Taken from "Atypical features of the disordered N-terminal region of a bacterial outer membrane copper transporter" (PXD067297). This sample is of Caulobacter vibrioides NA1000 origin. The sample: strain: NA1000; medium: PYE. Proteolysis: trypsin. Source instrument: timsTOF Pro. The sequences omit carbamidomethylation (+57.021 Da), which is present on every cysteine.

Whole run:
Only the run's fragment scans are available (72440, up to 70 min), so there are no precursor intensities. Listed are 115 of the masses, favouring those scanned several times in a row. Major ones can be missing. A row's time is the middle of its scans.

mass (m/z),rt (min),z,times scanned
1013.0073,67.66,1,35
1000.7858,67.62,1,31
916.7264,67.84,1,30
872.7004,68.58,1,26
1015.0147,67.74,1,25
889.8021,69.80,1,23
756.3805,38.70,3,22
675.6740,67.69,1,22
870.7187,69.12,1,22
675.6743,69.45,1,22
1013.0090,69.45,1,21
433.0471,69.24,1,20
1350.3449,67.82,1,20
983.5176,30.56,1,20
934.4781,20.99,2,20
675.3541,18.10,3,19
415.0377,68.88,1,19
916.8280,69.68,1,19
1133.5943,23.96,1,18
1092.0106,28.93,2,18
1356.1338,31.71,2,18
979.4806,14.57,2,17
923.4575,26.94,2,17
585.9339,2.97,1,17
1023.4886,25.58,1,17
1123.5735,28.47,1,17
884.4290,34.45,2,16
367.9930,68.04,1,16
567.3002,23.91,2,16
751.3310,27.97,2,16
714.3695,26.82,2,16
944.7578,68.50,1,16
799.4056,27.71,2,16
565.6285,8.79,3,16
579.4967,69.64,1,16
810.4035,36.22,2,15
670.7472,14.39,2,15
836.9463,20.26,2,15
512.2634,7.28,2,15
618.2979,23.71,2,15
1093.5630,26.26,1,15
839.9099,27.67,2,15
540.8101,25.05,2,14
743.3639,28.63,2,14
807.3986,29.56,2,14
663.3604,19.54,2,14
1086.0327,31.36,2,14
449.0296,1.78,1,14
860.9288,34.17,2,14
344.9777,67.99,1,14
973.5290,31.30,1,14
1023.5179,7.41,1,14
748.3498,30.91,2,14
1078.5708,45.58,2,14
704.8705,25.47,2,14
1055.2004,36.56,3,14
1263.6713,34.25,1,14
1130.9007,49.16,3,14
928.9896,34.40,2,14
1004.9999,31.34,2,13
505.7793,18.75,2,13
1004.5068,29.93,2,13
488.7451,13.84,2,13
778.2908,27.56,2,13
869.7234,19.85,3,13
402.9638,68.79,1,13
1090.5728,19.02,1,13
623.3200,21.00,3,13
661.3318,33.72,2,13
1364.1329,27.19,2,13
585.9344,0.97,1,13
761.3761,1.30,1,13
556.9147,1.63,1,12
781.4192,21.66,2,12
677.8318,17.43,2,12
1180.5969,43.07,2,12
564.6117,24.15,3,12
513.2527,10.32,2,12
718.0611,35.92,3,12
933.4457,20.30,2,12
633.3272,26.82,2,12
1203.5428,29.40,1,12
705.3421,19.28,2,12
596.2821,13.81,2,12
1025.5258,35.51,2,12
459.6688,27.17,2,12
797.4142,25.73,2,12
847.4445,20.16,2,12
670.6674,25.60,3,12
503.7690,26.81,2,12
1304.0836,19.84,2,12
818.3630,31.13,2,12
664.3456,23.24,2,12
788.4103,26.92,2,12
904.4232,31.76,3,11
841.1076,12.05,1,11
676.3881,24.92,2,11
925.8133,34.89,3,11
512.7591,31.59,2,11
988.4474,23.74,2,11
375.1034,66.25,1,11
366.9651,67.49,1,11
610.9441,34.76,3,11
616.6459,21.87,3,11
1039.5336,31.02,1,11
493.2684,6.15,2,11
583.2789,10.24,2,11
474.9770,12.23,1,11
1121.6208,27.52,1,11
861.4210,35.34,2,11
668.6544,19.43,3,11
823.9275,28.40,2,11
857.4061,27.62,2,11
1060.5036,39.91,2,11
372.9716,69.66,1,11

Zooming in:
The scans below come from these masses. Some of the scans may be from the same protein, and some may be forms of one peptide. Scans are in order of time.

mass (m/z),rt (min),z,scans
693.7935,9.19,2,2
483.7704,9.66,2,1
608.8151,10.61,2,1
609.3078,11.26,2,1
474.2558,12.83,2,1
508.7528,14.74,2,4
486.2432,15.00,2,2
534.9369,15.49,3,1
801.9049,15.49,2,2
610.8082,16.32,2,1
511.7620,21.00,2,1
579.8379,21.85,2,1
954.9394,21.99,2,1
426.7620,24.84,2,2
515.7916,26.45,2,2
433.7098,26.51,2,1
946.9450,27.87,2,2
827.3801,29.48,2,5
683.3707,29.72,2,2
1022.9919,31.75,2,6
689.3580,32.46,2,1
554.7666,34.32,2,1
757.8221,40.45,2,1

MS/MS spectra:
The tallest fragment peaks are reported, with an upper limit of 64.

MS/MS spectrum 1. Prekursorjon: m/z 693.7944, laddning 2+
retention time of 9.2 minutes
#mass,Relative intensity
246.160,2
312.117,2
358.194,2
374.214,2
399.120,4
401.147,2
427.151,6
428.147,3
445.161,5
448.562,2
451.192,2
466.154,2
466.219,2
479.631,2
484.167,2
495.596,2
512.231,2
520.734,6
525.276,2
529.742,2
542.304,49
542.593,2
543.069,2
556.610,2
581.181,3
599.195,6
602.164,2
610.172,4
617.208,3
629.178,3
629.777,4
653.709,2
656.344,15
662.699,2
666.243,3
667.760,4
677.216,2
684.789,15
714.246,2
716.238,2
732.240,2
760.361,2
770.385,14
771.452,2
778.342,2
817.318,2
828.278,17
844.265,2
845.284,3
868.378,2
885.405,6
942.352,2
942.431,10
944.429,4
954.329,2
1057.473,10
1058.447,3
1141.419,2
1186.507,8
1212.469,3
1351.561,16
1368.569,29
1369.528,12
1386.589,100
Matched peaks: 1386.589 (prec) | 542.304 (y5) | 828.278 (b8-NH3) | 656.344 (y6) | 684.789 (prec-H2O^2) | 770.385 (y7) | 942.431 (y9) | 1057.473 (y10) | 1186.507 (y11) | 885.405 (y8) | 599.195 (b6-H2O) | 427.151 (b4-H2O) | 445.161 (b4) | 617.208 (b6) | 1212.469 (b12) | 845.284 (b8) | 1141.419 (b11) | 374.214 (y3) | 312.117 (b3-H2O) | 246.160 (y2) | 942.352 (b9) | 868.378 (y8-NH3) | 484.167 (b5-H2O) | 525.276 (y5-NH3)
Leading candidate: EAEDGDNNPAQAR (very strong)
Source protein: Alpha2 macroglobulin domain-containing extracellular protein (CCNA_03686, A0A0H3CDR9)

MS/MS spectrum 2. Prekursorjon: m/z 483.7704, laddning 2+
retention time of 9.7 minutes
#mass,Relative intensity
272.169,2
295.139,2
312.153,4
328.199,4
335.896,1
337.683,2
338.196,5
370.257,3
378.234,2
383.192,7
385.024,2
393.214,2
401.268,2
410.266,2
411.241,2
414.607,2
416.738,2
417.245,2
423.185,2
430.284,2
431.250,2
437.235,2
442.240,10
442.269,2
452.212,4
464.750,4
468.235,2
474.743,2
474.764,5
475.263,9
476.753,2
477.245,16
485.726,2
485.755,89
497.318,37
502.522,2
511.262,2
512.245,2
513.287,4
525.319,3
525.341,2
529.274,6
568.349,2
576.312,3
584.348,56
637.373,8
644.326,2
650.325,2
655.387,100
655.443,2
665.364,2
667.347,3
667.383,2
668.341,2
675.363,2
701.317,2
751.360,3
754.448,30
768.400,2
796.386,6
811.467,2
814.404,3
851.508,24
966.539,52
Matched peaks: 655.387 (y6) | 584.348 (y5) | 966.539 (prec) | 497.318 (y4) | 754.448 (y7) | 851.508 (y8) | 475.263 (prec-NH3^2) | 637.373 (y6-H2O) | 383.192 (b4) | 474.764 (prec-H2O^2) | 312.153 (b3) | 328.199 (y6^2) | 452.212 (b5-H2O) | 417.245 (y8-H2O^2) | 272.169 (y2)
Leading candidate: DPVASPKPR (very strong)
Source protein: Alpha2 macroglobulin domain-containing extracellular protein (CCNA_03686, A0A0H3CDR9)

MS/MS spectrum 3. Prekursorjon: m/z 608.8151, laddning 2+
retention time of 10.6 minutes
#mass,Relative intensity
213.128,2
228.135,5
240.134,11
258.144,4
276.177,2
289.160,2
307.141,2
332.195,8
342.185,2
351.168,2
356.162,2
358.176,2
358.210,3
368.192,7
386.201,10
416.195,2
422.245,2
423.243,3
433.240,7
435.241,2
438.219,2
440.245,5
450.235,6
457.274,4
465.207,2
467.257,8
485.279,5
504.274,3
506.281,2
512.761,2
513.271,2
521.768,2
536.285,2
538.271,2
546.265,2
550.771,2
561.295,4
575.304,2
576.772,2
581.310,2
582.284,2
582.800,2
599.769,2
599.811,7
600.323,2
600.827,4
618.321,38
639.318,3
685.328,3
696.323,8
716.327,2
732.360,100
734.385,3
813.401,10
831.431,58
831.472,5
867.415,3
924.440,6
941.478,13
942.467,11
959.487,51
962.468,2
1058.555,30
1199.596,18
Matched peaks: 732.360 (y8) | 831.431 (y9) | 959.487 (y10) | 618.321 (y7) | 1058.555 (y11) | 941.478 (y10-H2O) | 240.134 (b3-H2O) | 942.467 (b11) | 386.201 (b4) | 467.257 (b5-H2O) | 696.323 (b8-NH3) | 332.195 (y3) | 599.811 (prec-H2O^2) | 368.192 (b4-H2O) | 433.240 (y4) | 924.440 (b11-H2O) | 228.135 (internal VQ) | 485.279 (b5) | 561.295 (y6) | 457.274 (a5) | 258.144 (b3) | 867.415 (b10-H2O) | 504.274 (y5) | 358.210 (a4) | 639.318 (b7-NH3) | 358.176 (y8-NH3^2) | 582.284 (b6-NH3) | 581.310 (b6-H2O)
Leading candidate: GTVQVNGGATGQK (very strong)
Source protein: Alpha2 macroglobulin domain-containing extracellular protein (CCNA_03686, A0A0H3CDR9)

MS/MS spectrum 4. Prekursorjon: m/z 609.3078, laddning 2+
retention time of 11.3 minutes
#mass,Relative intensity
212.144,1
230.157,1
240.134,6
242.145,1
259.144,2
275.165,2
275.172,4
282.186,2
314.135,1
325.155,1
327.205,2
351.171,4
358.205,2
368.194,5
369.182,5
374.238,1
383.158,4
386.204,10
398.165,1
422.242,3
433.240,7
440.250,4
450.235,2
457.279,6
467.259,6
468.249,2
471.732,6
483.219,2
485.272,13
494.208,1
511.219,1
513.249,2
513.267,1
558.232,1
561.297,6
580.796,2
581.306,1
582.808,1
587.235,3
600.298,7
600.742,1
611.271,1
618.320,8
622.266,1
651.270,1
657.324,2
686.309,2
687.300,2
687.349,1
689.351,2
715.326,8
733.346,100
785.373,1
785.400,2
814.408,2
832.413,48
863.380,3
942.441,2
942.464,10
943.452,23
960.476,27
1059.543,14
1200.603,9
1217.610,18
Compared with scan 3, this peptide measures about 0.99 Da heavier. Recurring here: that scan's b4, b5, y4, y6 and y7. Shifted by that mass: that scan's b11 to 943.452, y8 to 733.346, y9 to 832.413, y10 to 960.476, y11 to 1059.543.
Matched peaks: 733.346 (y8) | 832.413 (y9) | 960.476 (y10) | 943.452 (b11) | 1217.610 (prec) | 1059.543 (y11) | 485.272 (b5) | 942.464 (y10-H2O) | 386.204 (b4) | 618.320 (y7) | 715.326 (y8-H2O) | 600.298 (b6) | 433.240 (y4) | 561.297 (y6) | 240.134 (b3-H2O) | 467.259 (b5-H2O) | 457.279 (a5) | 471.732 (y10-H2O^2) | 369.182 (b4-NH3) | 368.194 (b4-H2O) | 275.172 (y2) | 657.324 (b7) | 814.408 (y9-H2O) | 327.205 (internal VQV) | 580.796 (y12^2) | 468.249 (b5-NH3) | 785.373 (b9)
Leading candidate: GTVQVN[+0.9840]GGATGQK (very strong)
Source protein: Alpha2 macroglobulin domain-containing extracellular protein (CCNA_03686, A0A0H3CDR9)

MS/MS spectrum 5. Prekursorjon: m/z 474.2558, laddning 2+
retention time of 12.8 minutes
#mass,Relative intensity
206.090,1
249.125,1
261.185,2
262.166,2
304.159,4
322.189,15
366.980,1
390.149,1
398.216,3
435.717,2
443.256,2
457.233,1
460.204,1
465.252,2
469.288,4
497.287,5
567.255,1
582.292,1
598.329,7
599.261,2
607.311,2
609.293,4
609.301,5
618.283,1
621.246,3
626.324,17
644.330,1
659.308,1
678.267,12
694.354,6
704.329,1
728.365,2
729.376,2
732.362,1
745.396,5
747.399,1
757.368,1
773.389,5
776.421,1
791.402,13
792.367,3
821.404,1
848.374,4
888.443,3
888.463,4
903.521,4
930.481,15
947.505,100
Matched peaks: 947.505 (prec) | 626.324 (b6) | 322.189 (y2) | 791.402 (y7) | 598.329 (a6) | 694.354 (y6) | 773.389 (b7) | 745.396 (a7) | 497.287 (b5) | 609.301 (b6-NH3) | 469.288 (a5) | 304.159 (y5^2) | 398.216 (b4) | 607.311 (y5) | 465.252 (prec-H2O^2)
Leading candidate: RPSGVEFR (very strong)
Source protein: Alpha2 macroglobulin domain-containing extracellular protein (CCNA_03686, A0A0H3CDR9)

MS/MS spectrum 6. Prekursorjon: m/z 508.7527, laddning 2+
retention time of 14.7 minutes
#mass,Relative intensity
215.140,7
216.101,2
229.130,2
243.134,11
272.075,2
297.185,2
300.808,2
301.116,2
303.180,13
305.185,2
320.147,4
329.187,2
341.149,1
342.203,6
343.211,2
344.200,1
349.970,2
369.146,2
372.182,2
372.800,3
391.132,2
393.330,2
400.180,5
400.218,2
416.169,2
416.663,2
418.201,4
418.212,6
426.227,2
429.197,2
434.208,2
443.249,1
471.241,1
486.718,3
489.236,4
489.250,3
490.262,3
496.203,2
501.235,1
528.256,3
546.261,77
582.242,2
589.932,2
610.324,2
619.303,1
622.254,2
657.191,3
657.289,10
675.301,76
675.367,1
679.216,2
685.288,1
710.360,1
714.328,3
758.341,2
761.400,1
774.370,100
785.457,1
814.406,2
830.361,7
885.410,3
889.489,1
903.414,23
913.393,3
Matched peaks: 774.370 (y8) | 546.261 (y6) | 675.301 (y7) | 903.414 (y9) | 303.180 (y3) | 243.134 (b2) | 657.289 (y7-H2O) | 215.140 (a2) | 342.203 (b3) | 418.201 (y4) | 489.236 (y5) | 885.410 (y9-H2O) | 714.328 (b7) | 528.256 (y6-H2O) | 301.116 (internal GADG) | 229.130 (y2-NH3) | 443.249 (a4) | 471.241 (b4)
Leading candidate: LEVEGADGAR (very strong)
Source protein: Alpha2 macroglobulin domain-containing extracellular protein (CCNA_03686, A0A0H3CDR9)

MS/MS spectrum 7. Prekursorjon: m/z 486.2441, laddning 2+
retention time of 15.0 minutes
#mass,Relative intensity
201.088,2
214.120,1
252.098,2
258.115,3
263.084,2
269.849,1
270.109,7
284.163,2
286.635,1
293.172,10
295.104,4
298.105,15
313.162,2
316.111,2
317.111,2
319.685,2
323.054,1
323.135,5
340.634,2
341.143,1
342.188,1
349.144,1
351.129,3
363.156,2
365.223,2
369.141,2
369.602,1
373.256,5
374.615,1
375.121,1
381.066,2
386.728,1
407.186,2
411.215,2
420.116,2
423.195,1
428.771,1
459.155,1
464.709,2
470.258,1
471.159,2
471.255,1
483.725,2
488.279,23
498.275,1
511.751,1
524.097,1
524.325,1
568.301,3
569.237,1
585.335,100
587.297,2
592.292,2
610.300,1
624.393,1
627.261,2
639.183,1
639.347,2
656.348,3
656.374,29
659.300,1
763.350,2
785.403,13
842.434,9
Matched peaks: 585.335 (y5) | 656.374 (y6) | 488.279 (y4) | 298.105 (b3-H2O) | 785.403 (y7) | 293.172 (y5^2) | 842.434 (y8) | 373.256 (y3) | 568.301 (y5-NH3) | 369.141 (b4-H2O) | 201.088 (internal EA) | 639.347 (y6-NH3) | 316.111 (b3) | 319.685 (y6-H2O^2) | 284.163 (y5-H2O^2) | 471.255 (y4-NH3)
Leading candidate: EGEAPDVVR (very strong)
Source protein: Alpha2 macroglobulin domain-containing extracellular protein (CCNA_03686, A0A0H3CDR9)

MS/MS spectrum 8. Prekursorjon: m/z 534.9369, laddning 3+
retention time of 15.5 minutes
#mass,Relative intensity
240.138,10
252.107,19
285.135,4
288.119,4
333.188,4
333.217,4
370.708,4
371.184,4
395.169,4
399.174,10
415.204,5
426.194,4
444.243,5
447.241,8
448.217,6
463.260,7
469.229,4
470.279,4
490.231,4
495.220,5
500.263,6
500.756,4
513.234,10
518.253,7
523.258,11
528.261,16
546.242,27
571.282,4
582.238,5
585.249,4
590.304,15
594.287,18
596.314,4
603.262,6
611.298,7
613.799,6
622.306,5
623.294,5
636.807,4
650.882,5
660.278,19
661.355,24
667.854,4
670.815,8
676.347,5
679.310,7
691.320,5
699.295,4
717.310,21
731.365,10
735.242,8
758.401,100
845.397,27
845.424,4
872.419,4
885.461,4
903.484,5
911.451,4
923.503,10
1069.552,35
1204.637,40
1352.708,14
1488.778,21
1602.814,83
Matched peaks: 758.401 (y8) | 1204.637 (y13) | 845.397 (b9) | 546.242 (b5) | 661.355 (y7) | 717.310 (b8) | 1488.778 (y15) | 660.278 (b7) | 252.107 (b3) | 590.304 (y6) | 399.174 (b4) | 670.815 (b15-NH3^2) | 463.260 (y10-H2O^2) | 679.310 (b15^2) | 603.262 (b6) | 676.347 (y14^2) | 444.243 (y4-H2O) | 571.282 (b13^2) | 585.249 (b6-H2O) | 371.184 (y8-NH3^2) | 667.854 (y14-NH3^2) | 333.217 (y3) | 288.119 (internal AES) | 699.295 (b8-H2O) | 426.194 (internal PAGAE)
Leading candidate: GGHFFGGGKPAGAESVK (very strong)
Source protein: Alpha2 macroglobulin domain-containing extracellular protein (CCNA_03686, A0A0H3CDR9)

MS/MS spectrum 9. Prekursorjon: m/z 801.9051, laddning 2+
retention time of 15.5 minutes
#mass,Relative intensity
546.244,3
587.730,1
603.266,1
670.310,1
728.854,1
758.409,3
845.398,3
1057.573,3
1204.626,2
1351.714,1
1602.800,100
Same neutral mass as scan 8, at another charge and at about the same time. Shared peaks include that scan's b5, b6, b9, y8 and y13.
Matched peaks: 1602.800 (prec) | 1057.573 (y12) | 546.244 (b5) | 845.398 (b9) | 758.409 (y8) | 1204.626 (y13) | 728.854 (b16^2) | 603.266 (b6) | 670.310 (b15-H2O^2) | 1351.714 (y14)
Leading candidate: GGHFFGGGKPAGAESVK (strong)
Source protein: Alpha2 macroglobulin domain-containing extracellular protein (CCNA_03686, A0A0H3CDR9)

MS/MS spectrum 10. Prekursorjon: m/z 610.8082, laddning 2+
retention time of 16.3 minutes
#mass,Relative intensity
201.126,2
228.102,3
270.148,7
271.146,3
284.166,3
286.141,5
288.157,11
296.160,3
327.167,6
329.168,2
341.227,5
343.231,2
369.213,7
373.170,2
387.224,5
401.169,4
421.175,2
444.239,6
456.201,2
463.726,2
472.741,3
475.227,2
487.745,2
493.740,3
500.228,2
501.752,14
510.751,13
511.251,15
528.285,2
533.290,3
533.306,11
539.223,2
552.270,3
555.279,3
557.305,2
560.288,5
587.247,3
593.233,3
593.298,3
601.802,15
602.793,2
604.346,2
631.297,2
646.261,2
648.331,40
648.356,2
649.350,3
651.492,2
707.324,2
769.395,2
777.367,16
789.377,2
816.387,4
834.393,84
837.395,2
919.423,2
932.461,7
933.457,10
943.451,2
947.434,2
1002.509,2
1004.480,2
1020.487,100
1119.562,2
Matched peaks: 1020.487 (y10) | 834.393 (y8) | 648.331 (y6) | 777.367 (y7) | 511.251 (y10^2+i) | 601.802 (prec-H2O^2) | 501.752 (y10-H2O^2) | 510.751 (y10^2) | 533.306 (y5) | 288.157 (b3) | 933.457 (y9) | 270.148 (b3-H2O) | 369.213 (b4-H2O) | 444.239 (b5) | 286.141 (internal VGE) | 387.224 (b4) | 560.288 (y11^2) | 816.387 (y8-H2O) | 401.169 (internal VGEN[+0.9840]) | 555.279 (b6-H2O) | 631.297 (y6-NH3) | 201.126 (b2) | 373.170 (internal SVGE) | 947.434 (b10) | 1119.562 (y11)
Leading candidate: TVSVGEN[+0.9840]GTTVR (very strong)
Source protein: Alpha2 macroglobulin domain-containing extracellular protein (CCNA_03686, A0A0H3CDR9)

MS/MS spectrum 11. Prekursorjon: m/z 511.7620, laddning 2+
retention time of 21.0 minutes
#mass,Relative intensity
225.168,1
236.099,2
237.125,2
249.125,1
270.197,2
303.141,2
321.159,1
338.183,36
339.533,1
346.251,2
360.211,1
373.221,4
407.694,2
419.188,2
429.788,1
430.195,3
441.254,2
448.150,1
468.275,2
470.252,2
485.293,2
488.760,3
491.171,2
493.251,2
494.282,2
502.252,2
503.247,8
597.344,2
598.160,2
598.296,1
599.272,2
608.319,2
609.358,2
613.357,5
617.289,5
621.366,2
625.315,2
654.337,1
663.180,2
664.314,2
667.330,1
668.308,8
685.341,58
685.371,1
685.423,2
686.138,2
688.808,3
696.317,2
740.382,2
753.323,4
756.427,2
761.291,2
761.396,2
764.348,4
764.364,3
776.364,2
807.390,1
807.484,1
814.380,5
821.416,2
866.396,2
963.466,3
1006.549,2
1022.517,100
Matched peaks: none made
Leading candidate: unidentified

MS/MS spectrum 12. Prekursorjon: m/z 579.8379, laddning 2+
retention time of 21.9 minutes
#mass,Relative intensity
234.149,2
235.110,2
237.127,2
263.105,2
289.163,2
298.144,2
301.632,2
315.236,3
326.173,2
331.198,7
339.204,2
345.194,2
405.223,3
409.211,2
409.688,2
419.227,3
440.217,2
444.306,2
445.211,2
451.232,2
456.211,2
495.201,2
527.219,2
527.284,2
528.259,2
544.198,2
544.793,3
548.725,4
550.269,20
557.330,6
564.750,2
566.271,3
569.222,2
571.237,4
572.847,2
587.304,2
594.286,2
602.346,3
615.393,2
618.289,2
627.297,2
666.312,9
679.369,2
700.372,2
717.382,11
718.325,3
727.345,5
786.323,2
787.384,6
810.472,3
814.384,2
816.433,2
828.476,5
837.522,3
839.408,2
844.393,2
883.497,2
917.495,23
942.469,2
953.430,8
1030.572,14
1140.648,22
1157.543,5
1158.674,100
Matched peaks: 1158.674 (prec) | 917.495 (y9) | 1030.572 (y10) | 717.382 (y7) | 331.198 (y3) | 557.330 (b5) | 828.476 (b8) | 602.346 (y6) | 810.472 (b8-H2O) | 315.236 (a3) | 816.433 (y8) | 234.149 (y2)
Leading candidate: KLTVDLGTPSK (very strong)
Source protein: Alpha2 macroglobulin domain-containing extracellular protein (CCNA_03686, A0A0H3CDR9)

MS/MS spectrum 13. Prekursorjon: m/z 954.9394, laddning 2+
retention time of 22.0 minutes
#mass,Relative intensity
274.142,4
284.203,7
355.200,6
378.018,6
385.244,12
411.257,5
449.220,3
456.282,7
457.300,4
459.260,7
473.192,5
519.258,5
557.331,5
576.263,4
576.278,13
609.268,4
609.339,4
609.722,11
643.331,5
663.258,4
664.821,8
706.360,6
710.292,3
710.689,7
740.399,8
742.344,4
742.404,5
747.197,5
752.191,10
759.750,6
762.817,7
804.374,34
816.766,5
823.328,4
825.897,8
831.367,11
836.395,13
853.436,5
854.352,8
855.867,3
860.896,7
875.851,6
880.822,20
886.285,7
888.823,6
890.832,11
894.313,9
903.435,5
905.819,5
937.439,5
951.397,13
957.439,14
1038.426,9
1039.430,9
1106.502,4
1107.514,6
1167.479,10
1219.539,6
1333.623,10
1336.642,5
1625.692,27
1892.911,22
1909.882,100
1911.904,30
Matched peaks: 804.374 (y8) | 1625.692 (y16) | 951.397 (y9) | 576.278 (y6) | 385.244 (b4) | 1167.479 (y11) | 1333.623 (b13) | 1039.430 (y10+i) | 1038.426 (y10) | 854.352 (y17-NH3^2) | 456.282 (b5) | 762.817 (y15^2) | 853.436 (b9-H2O) | 742.404 (b8) | 557.331 (b6) | 519.258 (y5) | 274.142 (internal TAT)
Leading candidate: LAVTATGQESM[+15.9949]PMGAGDTR (very strong)
Source protein: Alpha2 macroglobulin domain-containing extracellular protein (CCNA_03686, A0A0H3CDR9)

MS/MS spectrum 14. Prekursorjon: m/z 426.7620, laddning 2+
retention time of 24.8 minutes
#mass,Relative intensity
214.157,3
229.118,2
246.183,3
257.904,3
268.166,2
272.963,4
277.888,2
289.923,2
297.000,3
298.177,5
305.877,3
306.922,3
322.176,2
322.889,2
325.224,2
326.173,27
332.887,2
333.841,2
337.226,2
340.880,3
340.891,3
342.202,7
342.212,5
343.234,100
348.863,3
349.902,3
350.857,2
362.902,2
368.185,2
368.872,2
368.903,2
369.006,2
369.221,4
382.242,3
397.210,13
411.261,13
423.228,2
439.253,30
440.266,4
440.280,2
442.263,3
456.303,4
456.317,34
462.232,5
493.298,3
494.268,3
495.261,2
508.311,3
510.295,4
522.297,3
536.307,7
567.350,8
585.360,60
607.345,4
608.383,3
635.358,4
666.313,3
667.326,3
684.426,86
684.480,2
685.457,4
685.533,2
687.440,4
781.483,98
Matched peaks: 343.234 (y3) | 781.483 (y7) | 684.426 (y6) | 585.360 (y5) | 456.317 (y4) | 439.253 (internal PVEI) | 326.173 (internal PVE) | 397.210 (b4) | 567.350 (y5-H2O) | 342.202 (internal VEI) | 536.307 (internal PVEIP) | 510.295 (b5) | 607.345 (b6) | 382.242 (y7-H2O^2) | 246.183 (y2) | 229.118 (internal VE) | 325.224 (y3-H2O) | 268.166 (b3)
Leading candidate: APVEIPVK (very strong)
Source protein: Alpha2 macroglobulin domain-containing extracellular protein (CCNA_03686, A0A0H3CDR9)

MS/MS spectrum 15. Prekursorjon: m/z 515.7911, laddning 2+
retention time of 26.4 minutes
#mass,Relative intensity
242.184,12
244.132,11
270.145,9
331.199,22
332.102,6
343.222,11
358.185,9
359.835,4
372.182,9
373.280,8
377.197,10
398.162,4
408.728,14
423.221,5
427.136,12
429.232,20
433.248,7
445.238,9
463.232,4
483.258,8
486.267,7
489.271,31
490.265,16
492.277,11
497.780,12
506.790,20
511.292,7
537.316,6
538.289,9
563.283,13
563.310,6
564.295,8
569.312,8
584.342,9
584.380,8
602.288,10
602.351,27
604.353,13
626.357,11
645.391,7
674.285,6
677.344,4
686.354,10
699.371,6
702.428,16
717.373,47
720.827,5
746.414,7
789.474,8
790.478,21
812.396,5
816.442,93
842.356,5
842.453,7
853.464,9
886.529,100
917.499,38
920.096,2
Against scan 12, the neutral mass is about 128.09 Da lighter. Recurring here: scan 12's y3, y6, y7, y8 and y9. Moved by the same mass: scan 12's b5 to 429.232 (b4 here).
Matched peaks: 816.442 (y8) | 717.373 (y7) | 917.499 (y9) | 489.271 (y5) | 602.351 (y6) | 331.199 (y3) | 429.232 (b4) | 506.790 (prec-H2O^2) | 408.728 (y8^2) | 584.342 (y6-H2O) | 699.371 (y7-H2O)
Leading candidate: LTVDLGTPSK (very strong)
Source protein: Alpha2 macroglobulin domain-containing extracellular protein (CCNA_03686, A0A0H3CDR9)

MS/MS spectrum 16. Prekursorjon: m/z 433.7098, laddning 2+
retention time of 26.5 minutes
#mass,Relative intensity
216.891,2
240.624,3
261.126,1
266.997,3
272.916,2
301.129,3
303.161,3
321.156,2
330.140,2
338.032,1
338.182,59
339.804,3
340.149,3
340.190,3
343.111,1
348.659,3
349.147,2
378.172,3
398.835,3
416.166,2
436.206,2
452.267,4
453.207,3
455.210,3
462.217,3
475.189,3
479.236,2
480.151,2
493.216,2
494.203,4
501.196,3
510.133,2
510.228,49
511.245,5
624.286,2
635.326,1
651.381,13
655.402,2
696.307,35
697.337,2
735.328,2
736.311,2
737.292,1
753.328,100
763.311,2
Matched peaks: 753.328 (y6) | 338.182 (y2) | 510.228 (y4) | 696.307 (y5) | 453.207 (y3) | 348.659 (y5^2) | 301.129 (internal GWG) | 321.156 (y2-NH3)
Leading candidate: LGWGDYR (very strong)
Source protein: Alpha2 macroglobulin domain-containing extracellular protein (CCNA_03686, A0A0H3CDR9)

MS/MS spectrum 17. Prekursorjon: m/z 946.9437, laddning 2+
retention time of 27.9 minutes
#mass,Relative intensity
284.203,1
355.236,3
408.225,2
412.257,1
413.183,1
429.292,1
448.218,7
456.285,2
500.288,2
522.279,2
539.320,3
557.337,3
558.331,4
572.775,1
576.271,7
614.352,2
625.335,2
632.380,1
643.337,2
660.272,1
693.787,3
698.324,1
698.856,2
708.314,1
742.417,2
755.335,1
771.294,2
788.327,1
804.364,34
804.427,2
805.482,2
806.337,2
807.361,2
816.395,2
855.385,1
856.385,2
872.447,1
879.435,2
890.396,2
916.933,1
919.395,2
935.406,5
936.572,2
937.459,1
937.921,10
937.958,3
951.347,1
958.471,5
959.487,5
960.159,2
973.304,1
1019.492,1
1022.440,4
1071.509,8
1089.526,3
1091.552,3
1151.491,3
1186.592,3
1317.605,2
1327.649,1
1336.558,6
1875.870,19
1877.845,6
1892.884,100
Relative to scan 13, this peptide measures about 15.99 Da lighter. Shared peaks include scan 13's b5, b6, b8, y6 and y8. Moved by the same mass: that scan's b13 to 1317.605, y9 to 935.406, y10 to 1022.440, y11 to 1151.491.
Matched peaks: 1892.884 (prec) | 804.364 (y8) | 1071.509 (b11-H2O) | 448.218 (y4) | 576.271 (y6) | 1336.558 (y13) | 958.471 (b10) | 935.406 (y9) | 1022.440 (y10) | 937.958 (prec-H2O^2) | 1151.491 (y11) | 539.320 (b6-H2O) | 557.337 (b6) | 1186.592 (b12) | 1089.526 (b11) | 742.417 (b8) | 1317.605 (b13) | 890.396 (y18^2) | 614.352 (b7) | 456.285 (b5) | 660.272 (y13-NH3^2)
Leading candidate: LAVTATGQESMPMGAGDTR (very strong)
Source protein: Alpha2 macroglobulin domain-containing extracellular protein (CCNA_03686, A0A0H3CDR9)

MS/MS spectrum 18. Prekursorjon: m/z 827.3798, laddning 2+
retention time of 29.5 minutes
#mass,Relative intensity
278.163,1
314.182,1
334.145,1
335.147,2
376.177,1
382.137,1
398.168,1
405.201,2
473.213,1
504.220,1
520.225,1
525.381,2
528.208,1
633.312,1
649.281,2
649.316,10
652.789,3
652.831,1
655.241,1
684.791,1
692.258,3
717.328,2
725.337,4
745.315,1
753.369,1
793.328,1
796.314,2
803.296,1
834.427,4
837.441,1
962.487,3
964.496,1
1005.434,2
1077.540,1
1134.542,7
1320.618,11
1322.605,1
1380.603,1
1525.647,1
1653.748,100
Matched peaks: 1653.748 (prec) | 1320.618 (y11) | 649.316 (y5) | 1134.542 (y10) | 834.427 (y7) | 725.337 (y12^2) | 962.487 (y8) | 692.258 (b6) | 1005.434 (b9) | 405.201 (y3) | 1077.540 (y9) | 803.296 (b7-NH3) | 520.225 (b4) | 745.315 (b13-H2O^2) | 334.145 (b3) | 314.182 (internal QGK)
Leading candidate: GFEWGDQGKPFEEK (very strong)
Source protein: Alpha2 macroglobulin domain-containing extracellular protein (CCNA_03686, A0A0H3CDR9)

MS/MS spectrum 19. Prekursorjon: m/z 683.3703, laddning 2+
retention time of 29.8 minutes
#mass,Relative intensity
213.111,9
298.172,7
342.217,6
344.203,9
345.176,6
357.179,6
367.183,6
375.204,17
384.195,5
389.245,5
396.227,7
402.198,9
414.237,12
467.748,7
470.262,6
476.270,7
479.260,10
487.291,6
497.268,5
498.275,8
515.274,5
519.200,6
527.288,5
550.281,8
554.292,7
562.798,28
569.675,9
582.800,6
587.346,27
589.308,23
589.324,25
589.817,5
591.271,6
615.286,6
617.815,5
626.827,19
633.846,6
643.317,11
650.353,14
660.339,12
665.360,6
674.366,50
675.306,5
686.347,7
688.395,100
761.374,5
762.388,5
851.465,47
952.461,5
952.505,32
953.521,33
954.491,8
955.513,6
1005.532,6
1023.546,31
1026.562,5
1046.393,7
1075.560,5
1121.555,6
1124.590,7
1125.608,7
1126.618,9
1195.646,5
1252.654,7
Matched peaks: 688.395 (y6) | 674.366 (prec-H2O^2) | 851.465 (y7) | 952.505 (y8) | 1023.546 (y9) | 562.798 (y10^2) | 587.346 (y5) | 589.308 (y11-H2O^2) | 626.827 (y12^2) | 375.204 (y3) | 660.339 (b7-H2O) | 414.237 (b5) | 467.748 (y8-H2O^2) | 1252.654 (y12) | 554.292 (y10-NH3^2) | 1124.590 (y10) | 396.227 (b5-H2O) | 1005.532 (y9-H2O) | 345.176 (internal ATAT) | 515.274 (b6) | 761.374 (b8-H2O) | 1195.646 (y11) | 497.268 (b6-H2O) | 589.817 (y11-NH3^2) | 617.815 (y12-H2O^2)
Leading candidate: IGATATYTLVAER (very strong)
Source protein: Alpha2 macroglobulin domain-containing extracellular protein (CCNA_03686, A0A0H3CDR9)

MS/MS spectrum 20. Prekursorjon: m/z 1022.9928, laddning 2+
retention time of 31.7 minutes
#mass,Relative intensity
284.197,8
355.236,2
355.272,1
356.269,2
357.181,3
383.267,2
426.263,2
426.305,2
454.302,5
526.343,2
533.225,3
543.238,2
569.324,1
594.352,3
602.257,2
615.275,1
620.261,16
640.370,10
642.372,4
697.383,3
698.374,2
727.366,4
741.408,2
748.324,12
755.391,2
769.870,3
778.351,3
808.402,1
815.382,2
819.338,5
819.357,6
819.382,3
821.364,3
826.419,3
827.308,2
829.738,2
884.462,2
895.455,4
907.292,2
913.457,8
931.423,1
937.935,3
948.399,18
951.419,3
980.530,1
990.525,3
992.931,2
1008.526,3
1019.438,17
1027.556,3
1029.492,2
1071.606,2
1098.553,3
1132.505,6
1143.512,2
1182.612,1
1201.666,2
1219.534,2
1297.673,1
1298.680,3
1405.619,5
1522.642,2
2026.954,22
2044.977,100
Matched peaks: 2044.977 (prec) | 948.399 (y9) | 1019.438 (y10) | 620.261 (y6) | 748.324 (y7) | 640.370 (b7) | 913.457 (b10) | 284.197 (b3) | 819.357 (y8) | 1132.505 (y11) | 454.302 (b5) | 1405.619 (y14) | 895.455 (b10-H2O) | 533.225 (y5) | 1008.526 (b11-H2O) | 937.935 (y19^2) | 697.383 (b8) | 826.419 (b9) | 426.305 (a5) | 355.236 (internal ALVA) | 383.267 (b4) | 1219.534 (y12) | 602.257 (y6-H2O) | 355.272 (a4) | 1297.673 (b14)
Leading candidate: VALVAADGESLAEAQSDADGR (very strong)
Source protein: Alpha2 macroglobulin domain-containing extracellular protein (CCNA_03686, A0A0H3CDR9)

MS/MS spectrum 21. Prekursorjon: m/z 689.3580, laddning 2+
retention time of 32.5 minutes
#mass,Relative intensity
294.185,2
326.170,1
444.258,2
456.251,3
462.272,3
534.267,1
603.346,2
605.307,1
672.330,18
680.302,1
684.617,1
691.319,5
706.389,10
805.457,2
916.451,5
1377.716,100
Matched peaks: 1377.716 (prec) | 672.330 (b6) | 706.389 (y6) | 916.451 (b8) | 462.272 (y4) | 456.251 (b4) | 294.185 (y2) | 444.258 (y4-H2O) | 534.267 (b10-NH3^2)
Leading candidate: LRADTDPFPAFK (strong)
Source protein: Alpha2 macroglobulin domain-containing extracellular protein (CCNA_03686, A0A0H3CDR9)

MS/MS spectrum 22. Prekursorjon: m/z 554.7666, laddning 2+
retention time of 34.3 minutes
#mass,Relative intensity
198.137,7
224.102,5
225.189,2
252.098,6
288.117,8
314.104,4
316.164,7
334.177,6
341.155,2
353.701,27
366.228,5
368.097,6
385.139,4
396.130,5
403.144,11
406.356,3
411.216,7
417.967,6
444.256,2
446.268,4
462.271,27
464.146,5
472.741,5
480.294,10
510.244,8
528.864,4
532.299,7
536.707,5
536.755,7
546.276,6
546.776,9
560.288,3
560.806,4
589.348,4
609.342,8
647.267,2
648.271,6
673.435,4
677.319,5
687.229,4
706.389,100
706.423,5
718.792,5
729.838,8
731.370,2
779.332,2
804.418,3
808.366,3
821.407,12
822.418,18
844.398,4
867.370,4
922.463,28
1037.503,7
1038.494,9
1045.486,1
Relative to scan 21, the neutral mass is about 269.18 Da lighter. The peaks in common include that scan's y4 and y6. Moved by the same mass: that scan's b6 to 403.144 (b4 here), b8 to 647.267 (b6 here).
Matched peaks: 706.389 (y6) | 922.463 (y8) | 462.271 (y4) | 353.701 (y6^2) | 821.407 (y7) | 403.144 (b4) | 510.244 (y9-H2O^2) | 609.342 (y5) | 288.117 (b3) | 1037.503 (y9) | 316.164 (internal FPA) | 411.216 (y7^2) | 385.139 (b4-H2O) | 560.288 (internal PFPAF) | 647.267 (b6)
Leading candidate: ADTDPFPAFK (very strong)
Source protein: Alpha2 macroglobulin domain-containing extracellular protein (CCNA_03686, A0A0H3CDR9)

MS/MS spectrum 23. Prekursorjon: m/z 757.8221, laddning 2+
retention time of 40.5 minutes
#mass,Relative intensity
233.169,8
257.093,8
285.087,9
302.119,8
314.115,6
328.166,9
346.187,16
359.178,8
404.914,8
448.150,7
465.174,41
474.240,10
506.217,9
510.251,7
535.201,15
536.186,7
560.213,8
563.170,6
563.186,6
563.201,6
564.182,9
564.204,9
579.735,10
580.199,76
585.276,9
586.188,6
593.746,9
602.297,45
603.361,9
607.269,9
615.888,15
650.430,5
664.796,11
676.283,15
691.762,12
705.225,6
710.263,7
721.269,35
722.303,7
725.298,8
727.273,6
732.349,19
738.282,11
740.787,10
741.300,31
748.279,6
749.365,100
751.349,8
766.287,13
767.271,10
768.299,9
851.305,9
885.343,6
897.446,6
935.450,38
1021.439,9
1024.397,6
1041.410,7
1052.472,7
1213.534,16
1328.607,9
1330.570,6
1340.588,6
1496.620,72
Matched peaks: 749.365 (y6) | 580.199 (b4) | 602.297 (y5) | 465.174 (b3) | 935.450 (y7) | 732.349 (y6-NH3) | 1213.534 (y9) | 346.187 (y3) | 766.287 (b5) | 738.282 (a5) | 664.796 (y10^2) | 474.240 (y4) | 607.269 (y9^2) | 585.276 (y5-NH3) | 302.119 (b2) | 1041.410 (b7) | 1024.397 (b7-NH3) | 748.279 (b5-H2O)
Leading candidate: WDYDWFQQNGR (very strong)
Source protein: Alpha2 macroglobulin domain-containing extracellular protein (CCNA_03686, A0A0H3CDR9)

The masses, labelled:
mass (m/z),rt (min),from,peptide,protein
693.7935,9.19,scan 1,EAEDGDNNPAQAR,Alpha2 macroglobulin domain-containing extracellular protein (A0A0H3CDR9)
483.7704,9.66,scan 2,DPVASPKPR,Alpha2 macroglobulin domain-containing extracellular protein (A0A0H3CDR9)
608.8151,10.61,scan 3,GTVQVNGGATGQK,Alpha2 macroglobulin domain-containing extracellular protein (A0A0H3CDR9)
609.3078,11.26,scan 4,GTVQVN[+0.9840]GGATGQK,Alpha2 macroglobulin domain-containing extracellular protein (A0A0H3CDR9)
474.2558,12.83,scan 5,RPSGVEFR,Alpha2 macroglobulin domain-containing extracellular protein (A0A0H3CDR9)
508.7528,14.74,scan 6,LEVEGADGAR,Alpha2 macroglobulin domain-containing extracellular protein (A0A0H3CDR9)
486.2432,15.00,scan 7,EGEAPDVVR,Alpha2 macroglobulin domain-containing extracellular protein (A0A0H3CDR9)
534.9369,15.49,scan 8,GGHFFGGGKPAGAESVK,Alpha2 macroglobulin domain-containing extracellular protein (A0A0H3CDR9)
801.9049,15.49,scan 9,GGHFFGGGKPAGAESVK,Alpha2 macroglobulin domain-containing extracellular protein (A0A0H3CDR9)
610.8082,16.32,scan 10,TVSVGEN[+0.9840]GTTVR,Alpha2 macroglobulin domain-containing extracellular protein (A0A0H3CDR9)
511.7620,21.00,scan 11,unlabelled,-
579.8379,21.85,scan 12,KLTVDLGTPSK,Alpha2 macroglobulin domain-containing extracellular protein (A0A0H3CDR9)
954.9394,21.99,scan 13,LAVTATGQESM[+15.9949]PMGAGDTR,Alpha2 macroglobulin domain-containing extracellular protein (A0A0H3CDR9)
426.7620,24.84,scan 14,APVEIPVK,Alpha2 macroglobulin domain-containing extracellular protein (A0A0H3CDR9)
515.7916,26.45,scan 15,LTVDLGTPSK,Alpha2 macroglobulin domain-containing extracellular protein (A0A0H3CDR9)
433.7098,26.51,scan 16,LGWGDYR,Alpha2 macroglobulin domain-containing extracellular protein (A0A0H3CDR9)
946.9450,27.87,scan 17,LAVTATGQESMPMGAGDTR,Alpha2 macroglobulin domain-containing extracellular protein (A0A0H3CDR9)
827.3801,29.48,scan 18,GFEWGDQGKPFEEK,Alpha2 macroglobulin domain-containing extracellular protein (A0A0H3CDR9)
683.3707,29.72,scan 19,IGATATYTLVAER,Alpha2 macroglobulin domain-containing extracellular protein (A0A0H3CDR9)
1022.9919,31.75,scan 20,VALVAADGESLAEAQSDADGR,Alpha2 macroglobulin domain-containing extracellular protein (A0A0H3CDR9)
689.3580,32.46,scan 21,LRADTDPFPAFK,Alpha2 macroglobulin domain-containing extracellular protein (A0A0H3CDR9)
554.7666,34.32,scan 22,ADTDPFPAFK,Alpha2 macroglobulin domain-containing extracellular protein (A0A0H3CDR9)
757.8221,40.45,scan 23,WDYDWFQQNGR,Alpha2 macroglobulin domain-containing extracellular protein (A0A0H3CDR9)

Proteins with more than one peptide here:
- Scans 1, 2, 3, 4, 5, 6, 7, 8, 9, 10, 12, 13, 14, 15, 16, 17, 18, 19, 20, 21, 22 and 23: 19 peptides of Alpha2 macroglobulin domain-containing extracellular protein (CCNA_03686, A0A0H3CDR9). These scans cover residues 64-80, 276-288, 319-331, 368-388, 492-499, 554-572, 597-622, 714-737, 768-784, 799-807, 847-858, 880-888, 904-914 and 919-926 of its 1686 residues.